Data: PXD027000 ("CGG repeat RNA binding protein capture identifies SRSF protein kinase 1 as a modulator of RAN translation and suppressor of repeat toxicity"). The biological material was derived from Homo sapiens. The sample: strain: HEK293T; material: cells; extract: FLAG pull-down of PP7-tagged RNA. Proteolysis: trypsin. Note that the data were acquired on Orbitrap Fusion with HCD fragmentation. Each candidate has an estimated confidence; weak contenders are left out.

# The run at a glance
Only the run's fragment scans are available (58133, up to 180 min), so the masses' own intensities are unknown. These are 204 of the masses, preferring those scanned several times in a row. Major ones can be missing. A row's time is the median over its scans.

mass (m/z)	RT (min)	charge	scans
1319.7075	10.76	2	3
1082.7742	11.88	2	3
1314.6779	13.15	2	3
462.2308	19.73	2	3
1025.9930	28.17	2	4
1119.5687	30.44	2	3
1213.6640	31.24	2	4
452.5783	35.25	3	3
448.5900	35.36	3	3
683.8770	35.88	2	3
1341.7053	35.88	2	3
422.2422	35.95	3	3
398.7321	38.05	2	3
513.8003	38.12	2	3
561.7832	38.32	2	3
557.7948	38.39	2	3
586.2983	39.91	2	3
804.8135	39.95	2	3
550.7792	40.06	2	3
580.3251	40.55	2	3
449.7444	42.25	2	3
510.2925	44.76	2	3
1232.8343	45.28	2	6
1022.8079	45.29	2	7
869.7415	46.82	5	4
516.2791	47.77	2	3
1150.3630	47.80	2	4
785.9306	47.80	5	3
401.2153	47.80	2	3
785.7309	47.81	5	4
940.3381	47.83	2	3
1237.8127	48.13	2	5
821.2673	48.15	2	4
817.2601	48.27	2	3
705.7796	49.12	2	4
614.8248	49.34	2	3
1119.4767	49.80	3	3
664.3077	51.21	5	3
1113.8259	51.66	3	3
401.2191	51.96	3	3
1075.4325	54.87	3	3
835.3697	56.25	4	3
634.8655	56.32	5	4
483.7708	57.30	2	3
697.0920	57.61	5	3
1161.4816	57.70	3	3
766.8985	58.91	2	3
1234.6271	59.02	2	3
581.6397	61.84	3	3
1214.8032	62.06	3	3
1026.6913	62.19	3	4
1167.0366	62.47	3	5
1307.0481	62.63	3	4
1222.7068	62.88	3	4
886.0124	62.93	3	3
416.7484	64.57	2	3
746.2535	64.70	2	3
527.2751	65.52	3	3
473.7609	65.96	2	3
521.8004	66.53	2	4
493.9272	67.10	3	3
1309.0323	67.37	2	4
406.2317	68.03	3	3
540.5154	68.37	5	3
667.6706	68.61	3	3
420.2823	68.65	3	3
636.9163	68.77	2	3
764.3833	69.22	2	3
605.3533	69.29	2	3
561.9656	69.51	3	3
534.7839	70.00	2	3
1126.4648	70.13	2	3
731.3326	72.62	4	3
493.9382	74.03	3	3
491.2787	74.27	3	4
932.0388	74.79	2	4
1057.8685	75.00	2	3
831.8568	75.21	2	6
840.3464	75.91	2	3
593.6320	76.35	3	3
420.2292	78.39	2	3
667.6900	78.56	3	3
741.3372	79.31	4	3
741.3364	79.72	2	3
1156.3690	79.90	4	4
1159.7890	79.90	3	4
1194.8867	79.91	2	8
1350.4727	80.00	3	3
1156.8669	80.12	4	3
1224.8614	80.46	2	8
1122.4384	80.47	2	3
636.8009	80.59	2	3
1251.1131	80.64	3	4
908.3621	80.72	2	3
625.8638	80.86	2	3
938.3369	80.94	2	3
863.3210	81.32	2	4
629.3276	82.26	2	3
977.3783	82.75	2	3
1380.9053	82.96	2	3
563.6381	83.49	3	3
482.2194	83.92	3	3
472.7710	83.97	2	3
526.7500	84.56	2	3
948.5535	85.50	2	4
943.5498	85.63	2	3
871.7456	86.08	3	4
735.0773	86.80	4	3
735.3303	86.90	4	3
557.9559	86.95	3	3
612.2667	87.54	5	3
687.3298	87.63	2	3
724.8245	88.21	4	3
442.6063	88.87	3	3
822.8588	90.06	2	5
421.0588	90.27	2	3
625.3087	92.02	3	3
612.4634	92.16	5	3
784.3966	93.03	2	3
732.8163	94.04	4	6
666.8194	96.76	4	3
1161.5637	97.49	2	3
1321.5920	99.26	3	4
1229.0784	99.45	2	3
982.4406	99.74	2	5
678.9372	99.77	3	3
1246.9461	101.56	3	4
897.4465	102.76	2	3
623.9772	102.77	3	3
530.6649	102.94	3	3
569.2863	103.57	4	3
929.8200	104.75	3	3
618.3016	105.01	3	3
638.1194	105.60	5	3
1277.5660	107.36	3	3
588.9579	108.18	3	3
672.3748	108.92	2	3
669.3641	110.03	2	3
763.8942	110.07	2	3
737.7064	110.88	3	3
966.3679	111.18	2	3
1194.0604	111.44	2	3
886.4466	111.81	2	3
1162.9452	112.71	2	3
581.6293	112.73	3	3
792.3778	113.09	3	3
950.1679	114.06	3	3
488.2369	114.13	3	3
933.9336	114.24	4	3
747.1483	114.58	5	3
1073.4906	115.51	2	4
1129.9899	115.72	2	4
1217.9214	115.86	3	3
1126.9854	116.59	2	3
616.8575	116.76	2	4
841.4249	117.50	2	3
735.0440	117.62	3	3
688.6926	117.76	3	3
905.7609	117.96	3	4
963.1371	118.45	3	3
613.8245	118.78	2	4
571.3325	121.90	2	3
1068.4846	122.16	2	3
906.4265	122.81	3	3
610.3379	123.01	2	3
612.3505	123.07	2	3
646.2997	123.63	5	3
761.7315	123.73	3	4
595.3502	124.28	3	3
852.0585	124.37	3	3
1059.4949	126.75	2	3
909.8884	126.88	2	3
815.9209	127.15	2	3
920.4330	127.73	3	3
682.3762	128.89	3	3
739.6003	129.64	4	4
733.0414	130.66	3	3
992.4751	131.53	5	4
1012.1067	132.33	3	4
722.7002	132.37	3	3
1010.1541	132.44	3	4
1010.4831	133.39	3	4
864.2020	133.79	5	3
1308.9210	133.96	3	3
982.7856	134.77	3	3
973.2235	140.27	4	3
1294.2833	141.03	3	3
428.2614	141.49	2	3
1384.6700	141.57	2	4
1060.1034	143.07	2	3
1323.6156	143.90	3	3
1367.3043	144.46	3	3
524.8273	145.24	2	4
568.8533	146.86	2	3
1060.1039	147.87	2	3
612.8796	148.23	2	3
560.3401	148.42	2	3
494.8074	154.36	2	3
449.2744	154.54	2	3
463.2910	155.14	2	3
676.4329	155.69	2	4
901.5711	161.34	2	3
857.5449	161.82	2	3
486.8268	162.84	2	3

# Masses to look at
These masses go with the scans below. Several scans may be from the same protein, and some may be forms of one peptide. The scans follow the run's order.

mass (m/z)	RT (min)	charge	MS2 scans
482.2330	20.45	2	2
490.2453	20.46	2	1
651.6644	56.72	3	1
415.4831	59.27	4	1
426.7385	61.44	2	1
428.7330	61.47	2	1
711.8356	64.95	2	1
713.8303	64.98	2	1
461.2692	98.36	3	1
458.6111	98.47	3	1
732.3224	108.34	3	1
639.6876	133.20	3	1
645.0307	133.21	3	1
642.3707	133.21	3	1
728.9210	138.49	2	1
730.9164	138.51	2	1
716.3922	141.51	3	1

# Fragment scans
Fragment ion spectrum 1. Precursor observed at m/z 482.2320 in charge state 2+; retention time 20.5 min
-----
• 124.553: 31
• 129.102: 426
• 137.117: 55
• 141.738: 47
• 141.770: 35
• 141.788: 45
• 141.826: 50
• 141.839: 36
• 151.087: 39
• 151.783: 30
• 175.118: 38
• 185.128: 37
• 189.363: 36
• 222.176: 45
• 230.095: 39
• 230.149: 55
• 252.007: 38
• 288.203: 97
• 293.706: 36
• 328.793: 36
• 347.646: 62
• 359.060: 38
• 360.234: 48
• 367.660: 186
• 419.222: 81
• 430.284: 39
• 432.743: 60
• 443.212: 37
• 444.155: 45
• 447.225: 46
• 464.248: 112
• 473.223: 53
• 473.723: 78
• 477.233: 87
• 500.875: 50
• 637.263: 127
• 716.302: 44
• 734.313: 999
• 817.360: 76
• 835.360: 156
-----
Ions assigned: y5 477.233; y6 +C[Carbamidomethyl] 637.263; y7 +P 734.313; y7(2+) 367.660; y8 +T 835.360; b2 +KT 230.149; y1-18 129.102; y7-18 716.302; parent-18(2+) 473.223; parent-17(2+) 473.723; PC[Carbamidomethyl]GE internal 444.155
Proposed sequence: KTPC[Carbamidomethyl]GEGSK, secure
From: Small ribosomal subunit protein uS10 (RPS20, P60866)

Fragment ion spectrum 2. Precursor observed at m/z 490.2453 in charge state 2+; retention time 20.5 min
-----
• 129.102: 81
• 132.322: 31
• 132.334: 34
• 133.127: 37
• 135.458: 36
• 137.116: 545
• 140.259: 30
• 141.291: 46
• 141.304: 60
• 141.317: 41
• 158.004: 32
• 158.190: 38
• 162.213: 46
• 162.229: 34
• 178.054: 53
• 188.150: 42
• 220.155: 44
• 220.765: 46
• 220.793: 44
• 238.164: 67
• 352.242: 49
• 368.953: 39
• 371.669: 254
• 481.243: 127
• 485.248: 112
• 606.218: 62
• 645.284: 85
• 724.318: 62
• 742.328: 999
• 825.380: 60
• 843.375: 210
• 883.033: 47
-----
Ions assigned: y5 485.248; y6 +C[Carbamidomethyl] 645.284; y7 +P 742.328; y7(2+) 371.669; y8 +T 843.375; b2 +K[Label:13C(6)15N(2)]T 238.164; b8 825.380; y1-18 137.116; y7-18 724.318; b2-18 220.155; parent-18(2+) 481.243
Proposed sequence: K[Label:13C(6)15N(2)]TPC[Carbamidomethyl]GEGSK[Label:13C(6)15N(2)], secure
From: Small ribosomal subunit protein uS10 (RPS20, P60866)

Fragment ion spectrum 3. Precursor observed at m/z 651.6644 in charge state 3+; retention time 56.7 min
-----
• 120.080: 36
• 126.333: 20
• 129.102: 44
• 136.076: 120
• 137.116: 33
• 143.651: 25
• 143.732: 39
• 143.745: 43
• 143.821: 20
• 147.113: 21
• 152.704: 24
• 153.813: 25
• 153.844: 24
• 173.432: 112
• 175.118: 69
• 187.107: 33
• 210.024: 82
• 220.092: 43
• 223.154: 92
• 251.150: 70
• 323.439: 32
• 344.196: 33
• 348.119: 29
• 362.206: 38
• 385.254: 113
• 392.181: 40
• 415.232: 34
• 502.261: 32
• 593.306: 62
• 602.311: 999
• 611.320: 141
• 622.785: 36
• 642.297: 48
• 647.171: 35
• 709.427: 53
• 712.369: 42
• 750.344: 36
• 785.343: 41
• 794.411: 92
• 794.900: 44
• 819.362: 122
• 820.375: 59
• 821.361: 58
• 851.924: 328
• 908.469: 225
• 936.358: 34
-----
Ions assigned: y6 709.427; y14(2+) 794.411; y15(2+) +D 851.924; y16(2+) +L 908.469; b2 +HL 251.150; b11(2+) 622.785; a2 223.154
Proposed sequence: HLDSSSNER[Label:13C(6)]PDISSIQR[Label:13C(6)], uncertain
From: Cytosolic purine 5'-nucleotidase (NT5C2, P49902), if the peptide is right

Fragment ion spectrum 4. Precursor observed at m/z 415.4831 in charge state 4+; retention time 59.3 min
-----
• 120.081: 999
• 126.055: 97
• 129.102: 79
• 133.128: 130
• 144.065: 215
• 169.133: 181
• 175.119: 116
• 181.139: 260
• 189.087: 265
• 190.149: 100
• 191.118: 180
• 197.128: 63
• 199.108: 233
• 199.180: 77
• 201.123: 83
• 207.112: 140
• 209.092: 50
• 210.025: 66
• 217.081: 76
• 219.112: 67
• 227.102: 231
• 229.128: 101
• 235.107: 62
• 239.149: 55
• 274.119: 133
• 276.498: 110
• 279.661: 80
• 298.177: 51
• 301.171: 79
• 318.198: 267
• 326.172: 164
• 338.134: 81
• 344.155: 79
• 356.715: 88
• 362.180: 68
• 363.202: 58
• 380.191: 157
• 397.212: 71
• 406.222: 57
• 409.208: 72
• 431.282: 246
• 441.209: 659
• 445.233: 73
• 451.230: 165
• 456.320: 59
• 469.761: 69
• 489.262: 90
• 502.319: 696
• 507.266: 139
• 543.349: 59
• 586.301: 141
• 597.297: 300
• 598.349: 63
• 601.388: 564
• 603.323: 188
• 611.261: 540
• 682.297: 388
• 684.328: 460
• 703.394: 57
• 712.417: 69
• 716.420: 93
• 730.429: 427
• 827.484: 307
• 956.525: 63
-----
Ions assigned: y1 +R[Label:13C(6)] 181.139; y2 +H 318.198; y3 +I 431.282; y4 +A 502.319; y5 +V 601.388; y6 +E 730.429; y7 +P 827.484; y7(3+) 276.498; y8 +E 956.525; b2 +DT 217.081; b4 +GK[Label:2H(4)] 406.222; b5 +T 507.266; b7 +PV 703.394; y2-17 301.171; y6-18 712.417; y6-18(2+) 356.715; y8-18(2+) 469.761; b5-18 489.262; a2 189.087; TPV internal 298.177; PVE internal 326.172
Proposed sequence: DTGK[Label:2H(4)]TPVEPEVAIHR[Label:13C(6)], secure
From: Small ribosomal subunit protein uS10 (RPS20, P60866)

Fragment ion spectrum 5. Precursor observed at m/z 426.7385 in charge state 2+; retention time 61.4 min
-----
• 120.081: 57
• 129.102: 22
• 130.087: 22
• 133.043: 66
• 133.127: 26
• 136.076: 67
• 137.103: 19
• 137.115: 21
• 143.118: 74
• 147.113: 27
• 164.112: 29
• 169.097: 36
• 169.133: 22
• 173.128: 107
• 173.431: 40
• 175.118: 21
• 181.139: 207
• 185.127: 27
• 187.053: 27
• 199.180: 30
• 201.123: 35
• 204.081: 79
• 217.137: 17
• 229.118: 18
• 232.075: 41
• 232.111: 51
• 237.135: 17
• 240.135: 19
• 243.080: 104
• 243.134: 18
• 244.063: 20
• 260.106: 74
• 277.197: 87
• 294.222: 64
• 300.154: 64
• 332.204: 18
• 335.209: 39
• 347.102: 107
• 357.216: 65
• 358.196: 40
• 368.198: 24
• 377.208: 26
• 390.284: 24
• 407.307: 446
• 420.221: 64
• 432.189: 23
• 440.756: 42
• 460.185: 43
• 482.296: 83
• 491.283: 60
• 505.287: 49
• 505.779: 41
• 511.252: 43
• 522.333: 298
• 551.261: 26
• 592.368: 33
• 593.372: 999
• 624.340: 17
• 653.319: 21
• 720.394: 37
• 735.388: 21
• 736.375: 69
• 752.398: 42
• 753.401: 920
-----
Ions assigned: y1 +R[Label:13C(6)] 181.139; y2 +I 294.222; y3 +L 407.307; y4 +D 522.333; y5 +A 593.372; y6 +C[Carbamidomethyl] 753.401; y6(2+) 377.208; b2 +VC[Carbamidomethyl] 260.106; y1-17 164.112; y2-17 277.197; y3-17 390.284; y6-18 735.388; y6-17 736.375; y6-18(2+) 368.198; a2 232.111; DL-28 internal 201.123; C[Carbamidomethyl]A-28 internal 204.081; DL internal 229.118; C[Carbamidomethyl]A internal 232.075; ADL internal 300.154; C[Carbamidomethyl]AD internal 347.102; C[Carbamidomethyl]ADL internal 460.185; C(cam) immonium 133.043
Proposed sequence: VC[Carbamidomethyl]ADLIR[Label:13C(6)], secure
From: Small ribosomal subunit protein uS10 (RPS20, P60866)

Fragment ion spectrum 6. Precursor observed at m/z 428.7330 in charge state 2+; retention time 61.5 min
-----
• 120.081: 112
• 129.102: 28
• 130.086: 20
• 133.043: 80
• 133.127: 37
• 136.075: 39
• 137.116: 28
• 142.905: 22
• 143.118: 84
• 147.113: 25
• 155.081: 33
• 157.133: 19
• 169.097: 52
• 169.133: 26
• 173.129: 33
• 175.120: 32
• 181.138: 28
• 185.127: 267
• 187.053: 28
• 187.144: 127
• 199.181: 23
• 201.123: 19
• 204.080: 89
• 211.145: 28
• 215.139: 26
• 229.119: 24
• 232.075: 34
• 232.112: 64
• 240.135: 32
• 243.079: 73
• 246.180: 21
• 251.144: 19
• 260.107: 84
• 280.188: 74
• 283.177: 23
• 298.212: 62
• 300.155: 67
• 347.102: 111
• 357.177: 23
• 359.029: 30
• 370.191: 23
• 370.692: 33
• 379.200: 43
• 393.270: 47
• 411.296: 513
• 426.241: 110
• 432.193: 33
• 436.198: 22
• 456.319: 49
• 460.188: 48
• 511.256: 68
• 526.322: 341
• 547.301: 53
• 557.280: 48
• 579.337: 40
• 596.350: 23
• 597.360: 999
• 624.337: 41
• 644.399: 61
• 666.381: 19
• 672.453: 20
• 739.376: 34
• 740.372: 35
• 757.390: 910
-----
Compared with scan 5, the neutral mass is about 3.99 Da heavier. Shared peaks include scan 5's b2. Moved by the same mass: that scan's y1 to 185.127, y2 to 298.212, y3 to 411.296, y4 to 526.322, y5 to 597.360.
Ions assigned: y1 +R[Label:13C(6)15N(4)] 185.127; y2 +I 298.212; y3 +L 411.296; y4 +D 526.322; y5 +A 597.360; y6 +C[Carbamidomethyl] 757.390; y6(2+) 379.200; b2 +VC[Carbamidomethyl] 260.107; y6-18 739.376; y6-18(2+) 370.191; a2 232.112; DL-28 internal 201.123; C[Carbamidomethyl]A-28 internal 204.080; DL internal 229.119; C[Carbamidomethyl]A internal 232.075; ADL internal 300.155; C[Carbamidomethyl]AD internal 347.102; C[Carbamidomethyl]ADL internal 460.188; C(cam) immonium 133.043
Proposed sequence: VC[Carbamidomethyl]ADLIR[Label:13C(6)15N(4)], secure
From: Small ribosomal subunit protein uS10 (RPS20, P60866)

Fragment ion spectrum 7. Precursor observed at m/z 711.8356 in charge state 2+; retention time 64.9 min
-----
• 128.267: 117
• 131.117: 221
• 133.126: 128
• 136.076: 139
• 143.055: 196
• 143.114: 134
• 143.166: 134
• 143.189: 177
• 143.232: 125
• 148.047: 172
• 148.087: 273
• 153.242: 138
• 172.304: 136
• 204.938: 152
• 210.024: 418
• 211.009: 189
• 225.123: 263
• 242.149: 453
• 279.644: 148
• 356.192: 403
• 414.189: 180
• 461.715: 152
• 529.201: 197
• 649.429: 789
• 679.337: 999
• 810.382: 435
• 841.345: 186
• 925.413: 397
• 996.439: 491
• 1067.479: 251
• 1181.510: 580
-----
Ions assigned: y6 679.337; y7 +M 810.382; y8 +D 925.413; y9 +A 996.439; y10 +A 1067.479; y11 +N 1181.510; b2 +LQ 242.149; b3 +N 356.192; y1-18 133.126; b2-17 225.123
Proposed sequence: LQNAADMPANMDK[Label:2H(4)], secure
From: Cytosolic purine 5'-nucleotidase (NT5C2, P49902)

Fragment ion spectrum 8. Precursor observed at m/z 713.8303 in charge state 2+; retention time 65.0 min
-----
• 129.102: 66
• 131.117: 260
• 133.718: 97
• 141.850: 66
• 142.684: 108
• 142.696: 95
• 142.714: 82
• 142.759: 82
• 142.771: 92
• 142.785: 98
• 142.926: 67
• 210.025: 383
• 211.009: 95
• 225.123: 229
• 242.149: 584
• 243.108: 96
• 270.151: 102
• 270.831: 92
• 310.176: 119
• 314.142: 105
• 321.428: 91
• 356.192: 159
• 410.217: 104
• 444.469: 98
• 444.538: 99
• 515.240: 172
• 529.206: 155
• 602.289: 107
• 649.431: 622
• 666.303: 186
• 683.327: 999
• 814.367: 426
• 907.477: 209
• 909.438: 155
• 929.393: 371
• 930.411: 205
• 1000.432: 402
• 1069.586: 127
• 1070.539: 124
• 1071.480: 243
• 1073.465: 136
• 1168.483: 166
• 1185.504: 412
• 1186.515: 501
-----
Compared with scan 7, the neutral mass is about 3.99 Da heavier. The peaks in common include that scan's b2 and b3. Shifted by that mass: that scan's y6 to 683.327, y7 to 814.367, y8 to 929.393, y9 to 1000.432, y11 to 1185.504.
Ions assigned: y2 +DK[Label:13C(6)15N(2)] 270.151; y4 +NM 515.240; y6 +PA 683.327; y7 +M 814.367; y8 +D 929.393; y9 +A 1000.432; y11 +NA 1185.504; b2 +LQ 242.149; b3 +N 356.192; y6-17 666.303; y11-17 1168.483; b2-17 225.123; QN internal 243.108; PANMD internal 529.206; y11 isotope 1186.515
Proposed sequence: LQNAADMPANMDK[Label:13C(6)15N(2)], secure
From: Cytosolic purine 5'-nucleotidase (NT5C2, P49902)

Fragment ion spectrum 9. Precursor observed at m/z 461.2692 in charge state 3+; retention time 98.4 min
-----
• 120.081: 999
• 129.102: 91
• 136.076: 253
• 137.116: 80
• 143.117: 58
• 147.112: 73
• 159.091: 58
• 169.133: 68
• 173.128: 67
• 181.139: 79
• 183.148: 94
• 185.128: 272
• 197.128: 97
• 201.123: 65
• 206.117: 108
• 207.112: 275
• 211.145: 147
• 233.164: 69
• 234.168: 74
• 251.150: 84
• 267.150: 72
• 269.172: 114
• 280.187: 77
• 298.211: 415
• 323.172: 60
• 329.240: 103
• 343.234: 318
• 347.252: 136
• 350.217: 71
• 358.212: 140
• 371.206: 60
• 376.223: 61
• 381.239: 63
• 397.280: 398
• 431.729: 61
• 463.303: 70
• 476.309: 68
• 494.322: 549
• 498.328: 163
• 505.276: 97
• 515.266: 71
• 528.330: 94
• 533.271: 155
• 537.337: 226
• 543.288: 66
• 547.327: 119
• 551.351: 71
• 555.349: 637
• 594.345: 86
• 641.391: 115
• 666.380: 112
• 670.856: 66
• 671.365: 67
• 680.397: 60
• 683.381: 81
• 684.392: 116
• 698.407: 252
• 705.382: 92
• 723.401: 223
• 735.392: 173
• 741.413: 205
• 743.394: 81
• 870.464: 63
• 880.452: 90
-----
Ions assigned: y1 +R[Label:13C(6)15N(4)] 185.128; y2 +L 298.211; y3 +V 397.280; y4 +T 498.328; y5 +G 555.349; y6 +E 684.392; y7 +G 741.413; y7(2+) 371.206; b2 +K[Label:13C(6)15N(2)]P 234.168; b3 +L 347.252; b4 +F 494.322; b5 +F 641.391; b6 +G 698.407; y5-18 537.337; y5-18(2+) 269.172; y6-18 666.380; y7-18 723.401; y8-18 870.464; b3-18 329.240; b4-18 476.309; b6-18 680.397; TV-28 internal 173.128; PL-28 internal 183.148; TV internal 201.123; PL internal 211.145; PLF internal 358.212; F immonium 120.081
Proposed sequence: K[Label:13C(6)15N(2)]PLFFGEGTVLR[Label:13C(6)15N(4)], secure
From: Cytosolic purine 5'-nucleotidase (NT5C2, P49902)

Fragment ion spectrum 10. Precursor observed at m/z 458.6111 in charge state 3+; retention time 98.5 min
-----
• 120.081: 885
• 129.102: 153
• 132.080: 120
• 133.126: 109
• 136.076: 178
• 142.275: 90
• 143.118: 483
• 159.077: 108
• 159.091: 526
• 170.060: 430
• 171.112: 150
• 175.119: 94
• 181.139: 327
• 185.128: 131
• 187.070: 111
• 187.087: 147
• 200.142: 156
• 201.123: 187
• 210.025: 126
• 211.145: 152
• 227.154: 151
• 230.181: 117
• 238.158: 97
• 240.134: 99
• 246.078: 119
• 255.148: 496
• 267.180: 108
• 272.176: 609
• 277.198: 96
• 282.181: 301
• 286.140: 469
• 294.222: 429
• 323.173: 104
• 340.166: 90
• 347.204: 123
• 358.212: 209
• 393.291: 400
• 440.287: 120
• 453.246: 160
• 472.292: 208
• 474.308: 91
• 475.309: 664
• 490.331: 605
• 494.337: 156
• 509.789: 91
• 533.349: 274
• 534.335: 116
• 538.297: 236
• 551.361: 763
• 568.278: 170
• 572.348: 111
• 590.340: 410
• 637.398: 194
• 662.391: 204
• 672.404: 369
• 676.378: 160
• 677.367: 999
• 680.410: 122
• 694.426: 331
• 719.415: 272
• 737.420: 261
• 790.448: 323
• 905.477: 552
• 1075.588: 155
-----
Ions assigned: y1 +R[Label:13C(6)] 181.139; y2 +L 294.222; y3 +V 393.291; y4 +T 494.337; y5 +G 551.361; y6 +E 680.410; y7 +G 737.420; b2 +K[Label:2H(4)]P 230.181; b4 +LF 490.331; b5 +F 637.398; b6 +G 694.426; y2-17 277.198; y5-18 533.349; y5-17 534.335; y5-18(2+) 267.180; y6-18 662.391; y7-18 719.415; PLF internal 358.212; F immonium 120.081
Proposed sequence: K[Label:2H(4)]PLFFGEGTVLR[Label:13C(6)], secure
From: Cytosolic purine 5'-nucleotidase (NT5C2, P49902)

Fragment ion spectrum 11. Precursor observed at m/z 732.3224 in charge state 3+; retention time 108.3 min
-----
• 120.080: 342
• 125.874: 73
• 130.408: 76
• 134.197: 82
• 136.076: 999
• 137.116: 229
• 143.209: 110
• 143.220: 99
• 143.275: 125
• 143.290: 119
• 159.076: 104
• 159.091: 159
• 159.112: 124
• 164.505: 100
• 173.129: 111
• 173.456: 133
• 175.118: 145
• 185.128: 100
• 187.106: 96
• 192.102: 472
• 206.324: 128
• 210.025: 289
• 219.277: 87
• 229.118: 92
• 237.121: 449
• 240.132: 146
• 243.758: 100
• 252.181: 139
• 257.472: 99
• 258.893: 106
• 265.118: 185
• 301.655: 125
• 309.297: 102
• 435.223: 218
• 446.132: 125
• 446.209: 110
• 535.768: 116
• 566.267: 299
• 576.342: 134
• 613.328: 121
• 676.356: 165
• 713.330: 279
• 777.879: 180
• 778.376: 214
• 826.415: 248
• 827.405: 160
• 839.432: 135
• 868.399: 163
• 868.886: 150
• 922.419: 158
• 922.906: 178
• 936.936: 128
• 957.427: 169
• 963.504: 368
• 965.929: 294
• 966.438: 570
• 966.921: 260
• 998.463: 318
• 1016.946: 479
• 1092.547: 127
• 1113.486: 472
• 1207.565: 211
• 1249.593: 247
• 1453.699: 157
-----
Ions assigned: y1 +R[Label:13C(6)15N(4)] 185.128; y3 +SY 435.223; y4 +M 566.267; y5 +F 713.330; y6 +L 826.415; y8 +GD 998.463; y9 +D 1113.486; y10 +K[Label:13C(6)15N(2)] 1249.593; y12 +GF 1453.699; y13(2+) +T 777.879; y15(2+) +C[Carbamidomethyl]E 922.419; y16(2+) +S 965.929; b2 +YT 265.118; y16-17(2+) 957.427; a2 237.121; F immonium 120.080; Y immonium 136.076; y13(2+) isotope 778.376; y16(2+) isotope 966.438
Proposed sequence: YTSC[Carbamidomethyl]ETGFK[Label:13C(6)15N(2)]DGDLFMSYR[Label:13C(6)15N(4)], secure
From: Cytosolic purine 5'-nucleotidase (NT5C2, P49902)

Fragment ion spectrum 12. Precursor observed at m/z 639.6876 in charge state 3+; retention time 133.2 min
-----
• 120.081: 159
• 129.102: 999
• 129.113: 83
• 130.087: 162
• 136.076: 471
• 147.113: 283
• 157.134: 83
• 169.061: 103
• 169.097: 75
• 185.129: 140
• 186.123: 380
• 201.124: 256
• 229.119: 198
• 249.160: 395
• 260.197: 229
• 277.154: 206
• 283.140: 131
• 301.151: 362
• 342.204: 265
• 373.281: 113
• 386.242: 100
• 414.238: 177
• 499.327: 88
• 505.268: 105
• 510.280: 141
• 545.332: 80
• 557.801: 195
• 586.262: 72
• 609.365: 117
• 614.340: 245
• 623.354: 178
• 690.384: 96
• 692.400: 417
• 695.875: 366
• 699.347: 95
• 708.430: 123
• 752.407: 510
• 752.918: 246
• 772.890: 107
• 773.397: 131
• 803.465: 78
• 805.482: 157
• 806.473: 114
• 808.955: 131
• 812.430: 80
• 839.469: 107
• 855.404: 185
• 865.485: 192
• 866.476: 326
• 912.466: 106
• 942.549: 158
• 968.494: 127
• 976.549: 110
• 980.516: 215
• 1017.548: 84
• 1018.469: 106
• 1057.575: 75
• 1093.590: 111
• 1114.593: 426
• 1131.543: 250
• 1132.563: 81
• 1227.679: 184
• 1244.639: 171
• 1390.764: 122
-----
Ions assigned: y1 +K 147.113; y2 +L 260.197; y3 +I 373.281; y5 +GD 545.332; y6 +F 692.400; y7 +I 805.482; y8 +H 942.549; y9 +D 1057.575; y10 +G 1114.593; y10(2+) 557.801; y11 +I 1227.679; y11(2+) 614.340; y12 +Y 1390.764; y12(2+) 695.875; y13(2+) +L 752.407; y14(2+) +I 808.955; y15(2+) +D 866.476; b2 +GK 186.123; b3 +D 301.151; b4 +I 414.238; b6 +LY 690.384; b7 +I 803.465; b14(2+) 772.890; y1-18 129.102; y1-17 130.087; b2-17 169.097; b3-18 283.140; a4 386.242; DI-28 internal 201.124; DI internal 229.119; LY-28 internal 249.160; LY internal 277.154; DIL internal 342.204; DILY internal 505.268; F immonium 120.081; Y immonium 136.076; b14(2+) isotope 773.397
Proposed sequence: GKDILYIGDHIFGDILK, secure
From: Cytosolic purine 5'-nucleotidase (NT5C2, P49902)

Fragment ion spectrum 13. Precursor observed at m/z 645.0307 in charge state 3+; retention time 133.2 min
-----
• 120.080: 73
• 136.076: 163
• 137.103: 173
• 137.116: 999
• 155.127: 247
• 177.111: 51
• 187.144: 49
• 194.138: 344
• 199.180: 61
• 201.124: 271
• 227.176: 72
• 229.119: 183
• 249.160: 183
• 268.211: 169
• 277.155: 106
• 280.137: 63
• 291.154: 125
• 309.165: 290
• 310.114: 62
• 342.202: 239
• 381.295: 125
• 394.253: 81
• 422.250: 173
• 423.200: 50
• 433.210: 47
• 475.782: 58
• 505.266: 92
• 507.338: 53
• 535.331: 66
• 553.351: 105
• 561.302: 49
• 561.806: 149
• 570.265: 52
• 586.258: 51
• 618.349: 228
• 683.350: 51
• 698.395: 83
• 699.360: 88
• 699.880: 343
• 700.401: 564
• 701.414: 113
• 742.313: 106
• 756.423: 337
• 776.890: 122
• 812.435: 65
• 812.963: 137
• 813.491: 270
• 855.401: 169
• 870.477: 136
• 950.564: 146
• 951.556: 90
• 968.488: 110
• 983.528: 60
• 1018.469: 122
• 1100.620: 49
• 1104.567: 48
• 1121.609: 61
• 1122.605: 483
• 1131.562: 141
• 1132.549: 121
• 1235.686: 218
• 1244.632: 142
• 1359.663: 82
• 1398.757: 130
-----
Ions assigned: y1 +K[Label:13C(6)15N(2)] 155.127; y2 +L 268.211; y3 +I 381.295; y7 813.491; y8 +H 950.564; y8(2+) 475.782; y10 +GD 1122.605; y10(2+) 561.806; y11 +I 1235.686; y11(2+) 618.349; y12 +Y 1398.757; y12(2+) 699.880; y13(2+) +L 756.423; y14(2+) +I 812.963; y15(2+) +D 870.477; b2 +GK[Label:13C(6)15N(2)] 194.138; b3 +D 309.165; b4 +I 422.250; b5 +L 535.331; b6 +Y 698.395; b9 +IGD 983.528; y1-18 137.116; b2-17 177.111; b3-18 291.154; a4 394.253; a5 507.338; IL-28 internal 199.180; DI-28 internal 201.124; IL internal 227.176; DI internal 229.119; LY-28 internal 249.160; LY internal 277.155; GDH internal 310.114; DIL internal 342.202; IGDH internal 423.200; IFGD internal 433.210; DILY internal 505.266; F immonium 120.080; Y immonium 136.076
Proposed sequence: GK[Label:13C(6)15N(2)]DILYIGDHIFGDILK[Label:13C(6)15N(2)], secure
From: Cytosolic purine 5'-nucleotidase (NT5C2, P49902)

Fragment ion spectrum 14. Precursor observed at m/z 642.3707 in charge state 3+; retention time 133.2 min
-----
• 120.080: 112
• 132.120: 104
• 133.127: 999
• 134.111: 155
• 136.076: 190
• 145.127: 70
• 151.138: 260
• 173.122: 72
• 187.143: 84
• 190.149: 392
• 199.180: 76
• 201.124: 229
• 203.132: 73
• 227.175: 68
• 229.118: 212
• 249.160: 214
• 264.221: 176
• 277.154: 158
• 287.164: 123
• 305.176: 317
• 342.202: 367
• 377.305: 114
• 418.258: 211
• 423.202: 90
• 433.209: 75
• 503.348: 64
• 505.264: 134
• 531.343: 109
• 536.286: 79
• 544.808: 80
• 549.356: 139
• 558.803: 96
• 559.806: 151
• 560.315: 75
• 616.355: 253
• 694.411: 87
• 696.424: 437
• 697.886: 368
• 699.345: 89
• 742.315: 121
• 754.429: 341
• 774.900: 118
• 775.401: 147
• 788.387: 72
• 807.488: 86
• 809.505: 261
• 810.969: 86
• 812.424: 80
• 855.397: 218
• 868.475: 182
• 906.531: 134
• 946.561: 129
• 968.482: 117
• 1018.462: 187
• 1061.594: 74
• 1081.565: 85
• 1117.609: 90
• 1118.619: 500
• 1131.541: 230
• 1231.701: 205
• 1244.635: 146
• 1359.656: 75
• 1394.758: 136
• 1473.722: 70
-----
Ions assigned: y1 +K[Label:2H(4)] 151.138; y2 +L 264.221; y3 +I 377.305; y5 +GD 549.356; y6 +F 696.424; y7 +I 809.505; y8 +H 946.561; y9 +D 1061.594; y10 +G 1118.619; y10(2+) 559.806; y11 +I 1231.701; y11(2+) 616.355; y12 +Y 1394.758; y12(2+) 697.886; y13(2+) +L 754.429; y14(2+) +I 810.969; y15(2+) +D 868.475; b2 +GK[Label:2H(4)] 190.149; b3 +D 305.176; b4 +I 418.258; b5 +L 531.343; b6 +Y 694.411; b7 +I 807.488; b10(2+) +GDH 558.803; b14(2+) 774.900; y1-18 133.127; y1-17 134.111; b2-17 173.122; b3-18 287.164; b4-17(2+) 201.124; a5 503.348; IL-28 internal 199.180; IL internal 227.175; DI internal 229.118; LY-28 internal 249.160; LY internal 277.154; DIL internal 342.202; IGDH internal 423.202; IFGD internal 433.209; DILY internal 505.264; F immonium 120.080; Y immonium 136.076; b14(2+) isotope 775.401
Proposed sequence: GK[Label:2H(4)]DILYIGDHIFGDILK[Label:2H(4)], secure
From: Cytosolic purine 5'-nucleotidase (NT5C2, P49902)

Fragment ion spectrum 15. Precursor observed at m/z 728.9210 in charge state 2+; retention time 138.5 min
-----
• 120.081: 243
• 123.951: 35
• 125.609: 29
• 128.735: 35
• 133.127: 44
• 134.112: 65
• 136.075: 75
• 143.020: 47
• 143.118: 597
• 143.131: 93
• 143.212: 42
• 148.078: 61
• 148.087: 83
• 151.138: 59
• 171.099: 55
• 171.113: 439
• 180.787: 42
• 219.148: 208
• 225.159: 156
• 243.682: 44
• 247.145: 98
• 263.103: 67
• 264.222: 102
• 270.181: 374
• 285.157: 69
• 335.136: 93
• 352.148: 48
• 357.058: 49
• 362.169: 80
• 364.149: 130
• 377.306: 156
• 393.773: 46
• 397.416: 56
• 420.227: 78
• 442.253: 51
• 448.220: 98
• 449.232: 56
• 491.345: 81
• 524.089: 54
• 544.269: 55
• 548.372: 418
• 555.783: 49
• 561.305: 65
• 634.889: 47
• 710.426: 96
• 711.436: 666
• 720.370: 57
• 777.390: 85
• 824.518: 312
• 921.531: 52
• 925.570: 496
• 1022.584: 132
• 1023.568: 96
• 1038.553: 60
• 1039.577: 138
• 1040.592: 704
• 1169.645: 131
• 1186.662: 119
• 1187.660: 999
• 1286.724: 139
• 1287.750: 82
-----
Ions assigned: y1 +K[Label:2H(4)] 151.138; y2 +L 264.222; y3 +L 377.306; y4 +N 491.345; y5 +G 548.372; y6 +Y 711.436; y7 +L 824.518; y8 +T 925.570; y9 +D 1040.592; y10 +F 1187.660; y11 +V 1286.724; b2 +GL 171.113; b3 +V 270.181; y1-18 133.127; y1-17 134.112; y9-18 1022.584; y9-17 1023.568; y10-18 1169.645; a2 143.118; VF-28 internal 219.148; VF internal 247.145; FD internal 263.103; GNL internal 285.157; YGN internal 335.136; VFD internal 362.169; FDT internal 364.149; LYGN internal 448.220; F immonium 120.081; Y immonium 136.075
Proposed sequence: GLVFDTLYGNLLK[Label:2H(4)], secure
From: Cytosolic purine 5'-nucleotidase (NT5C2, P49902)

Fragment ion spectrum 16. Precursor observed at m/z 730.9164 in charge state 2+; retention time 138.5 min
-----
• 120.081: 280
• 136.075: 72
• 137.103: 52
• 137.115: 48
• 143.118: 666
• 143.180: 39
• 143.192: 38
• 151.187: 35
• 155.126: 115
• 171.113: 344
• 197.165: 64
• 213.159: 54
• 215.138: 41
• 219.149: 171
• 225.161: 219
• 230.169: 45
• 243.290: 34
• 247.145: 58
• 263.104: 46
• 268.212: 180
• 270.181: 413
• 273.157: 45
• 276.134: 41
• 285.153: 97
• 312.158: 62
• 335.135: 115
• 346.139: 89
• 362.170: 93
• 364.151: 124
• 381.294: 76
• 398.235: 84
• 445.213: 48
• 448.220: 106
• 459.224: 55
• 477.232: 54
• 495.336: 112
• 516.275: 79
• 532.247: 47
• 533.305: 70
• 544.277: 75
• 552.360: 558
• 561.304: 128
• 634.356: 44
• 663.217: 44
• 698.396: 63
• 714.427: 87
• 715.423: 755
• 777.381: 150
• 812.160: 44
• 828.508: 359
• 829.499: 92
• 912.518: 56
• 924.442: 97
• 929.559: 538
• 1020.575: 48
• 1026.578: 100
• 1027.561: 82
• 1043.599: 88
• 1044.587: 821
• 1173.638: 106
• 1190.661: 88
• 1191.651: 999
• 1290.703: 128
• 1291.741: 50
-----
Against scan 15, this peptide measures about 3.99 Da heavier. The peaks in common include scan 15's b2 and b3. Shifted by that mass: scan 15's y1 to 155.126, y2 to 268.212, y3 to 381.294, y4 to 495.336, y5 to 552.360.
Ions assigned: y1 +K[Label:13C(6)15N(2)] 155.126; y2 +L 268.212; y3 +L 381.294; y4 +N 495.336; y5 +G 552.360; y6 +Y 715.423; y7 +L 828.508; y8 +T 929.559; y9 +D 1044.587; y10 +F 1191.651; y11 +V 1290.703; b2 +GL 171.113; b3 +V 270.181; y1-18 137.115; y6-17 698.396; y8-17 912.518; y9-18 1026.578; y9-17 1027.561; y10-18 1173.638; a2 143.118; LV internal 213.159; TL internal 215.138; VF-28 internal 219.149; VF internal 247.145; FD internal 263.104; YGN internal 335.135; FDT-18 internal 346.139; VFD internal 362.170; FDT internal 364.151; LYGN internal 448.220; FDTL internal 477.232; F immonium 120.081; Y immonium 136.075
Proposed sequence: GLVFDTLYGNLLK[Label:13C(6)15N(2)], secure
From: Cytosolic purine 5'-nucleotidase (NT5C2, P49902)

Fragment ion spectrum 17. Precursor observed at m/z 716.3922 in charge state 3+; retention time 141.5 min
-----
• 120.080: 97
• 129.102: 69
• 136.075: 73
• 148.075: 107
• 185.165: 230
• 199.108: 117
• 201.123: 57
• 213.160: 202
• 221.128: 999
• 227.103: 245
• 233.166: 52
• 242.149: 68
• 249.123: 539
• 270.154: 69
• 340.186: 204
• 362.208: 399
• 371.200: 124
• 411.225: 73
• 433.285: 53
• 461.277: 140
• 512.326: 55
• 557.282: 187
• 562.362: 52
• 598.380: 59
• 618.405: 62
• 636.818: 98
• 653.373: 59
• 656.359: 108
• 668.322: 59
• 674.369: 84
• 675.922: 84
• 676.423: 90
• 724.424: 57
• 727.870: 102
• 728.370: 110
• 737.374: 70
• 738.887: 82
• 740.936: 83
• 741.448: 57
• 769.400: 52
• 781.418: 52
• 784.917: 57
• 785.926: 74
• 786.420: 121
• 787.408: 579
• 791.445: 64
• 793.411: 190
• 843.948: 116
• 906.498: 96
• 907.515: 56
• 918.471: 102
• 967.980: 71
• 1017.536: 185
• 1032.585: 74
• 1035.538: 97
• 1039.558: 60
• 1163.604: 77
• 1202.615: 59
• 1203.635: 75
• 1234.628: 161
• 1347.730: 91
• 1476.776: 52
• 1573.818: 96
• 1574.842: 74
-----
Ions assigned: y2 +DK[Label:13C(6)15N(2)] 270.154; y3 +T 371.200; y4 +W 557.282; y5 +V 656.359; y6 +H 793.411; y7 +L 906.498; y8 +E 1035.538; y9 +Q 1163.604; y10 +A 1234.628; y11 +L 1347.730; y11(2+) 674.369; y12 +E 1476.776; y12(2+) 738.887; y13 +P 1573.818; y13(2+) 787.408; y14(2+) +I 843.948; b2 +TF 249.123; b3 +L 362.208; b4 +V 461.277; y8-18 1017.536; a2 221.128; a4 433.285; LV-28 internal 185.165; PE-28 internal 199.108; LV internal 213.160; PE internal 227.103; IPE internal 340.186; PELA internal 411.225; PELAQE internal 668.322; F immonium 120.080
Proposed sequence: TFLVIPELAQELHVWTDK[Label:13C(6)15N(2)], secure
From: Cytosolic purine 5'-nucleotidase (NT5C2, P49902)

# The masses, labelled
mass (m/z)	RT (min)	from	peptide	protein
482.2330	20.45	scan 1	KTPC[Carbamidomethyl]GEGSK	RPS20
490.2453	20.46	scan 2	K[Label:13C(6)15N(2)]TPC[Carbamidomethyl]GEGSK[Label:13C(6)15N(2)]	RPS20
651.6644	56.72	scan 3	HLDSSSNER[Label:13C(6)]PDISSIQR[Label:13C(6)] (uncertain)	NT5C2, if the peptide is right
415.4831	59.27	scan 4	DTGK[Label:2H(4)]TPVEPEVAIHR[Label:13C(6)]	RPS20
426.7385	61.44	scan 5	VC[Carbamidomethyl]ADLIR[Label:13C(6)]	RPS20
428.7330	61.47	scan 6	VC[Carbamidomethyl]ADLIR[Label:13C(6)15N(4)]	RPS20
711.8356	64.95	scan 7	LQNAADMPANMDK[Label:2H(4)]	NT5C2
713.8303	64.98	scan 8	LQNAADMPANMDK[Label:13C(6)15N(2)]	NT5C2
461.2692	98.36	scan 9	K[Label:13C(6)15N(2)]PLFFGEGTVLR[Label:13C(6)15N(4)]	NT5C2
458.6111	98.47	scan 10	K[Label:2H(4)]PLFFGEGTVLR[Label:13C(6)]	NT5C2
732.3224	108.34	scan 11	YTSC[Carbamidomethyl]ETGFK[Label:13C(6)15N(2)]DGDLFMSYR[Label:13C(6)15N(4)]	NT5C2
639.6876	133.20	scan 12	GKDILYIGDHIFGDILK	NT5C2
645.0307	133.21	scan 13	GK[Label:13C(6)15N(2)]DILYIGDHIFGDILK[Label:13C(6)15N(2)]	NT5C2
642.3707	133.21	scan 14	GK[Label:2H(4)]DILYIGDHIFGDILK[Label:2H(4)]	NT5C2
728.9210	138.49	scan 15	GLVFDTLYGNLLK[Label:2H(4)]	NT5C2
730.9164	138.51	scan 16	GLVFDTLYGNLLK[Label:13C(6)15N(2)]	NT5C2
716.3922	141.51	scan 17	TFLVIPELAQELHVWTDK[Label:13C(6)15N(2)]	NT5C2

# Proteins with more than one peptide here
- Scans 1, 2, 4, 5 and 6: 3 peptides of Small ribosomal subunit protein uS10 (RPS20, P60866). These scans cover residues 5-19, 35-41 and 67-75 of its 119 residues.
- Scans 7, 8, 9, 10, 11, 12, 13, 14, 15, 16 and 17: 6 peptides of Cytosolic purine 5'-nucleotidase (NT5C2, P49902). These scans cover residues 9-21, 99-111, 178-195, 292-303, 343-359 and 368-385 of its 561 residues. Scan 3 may belong here too.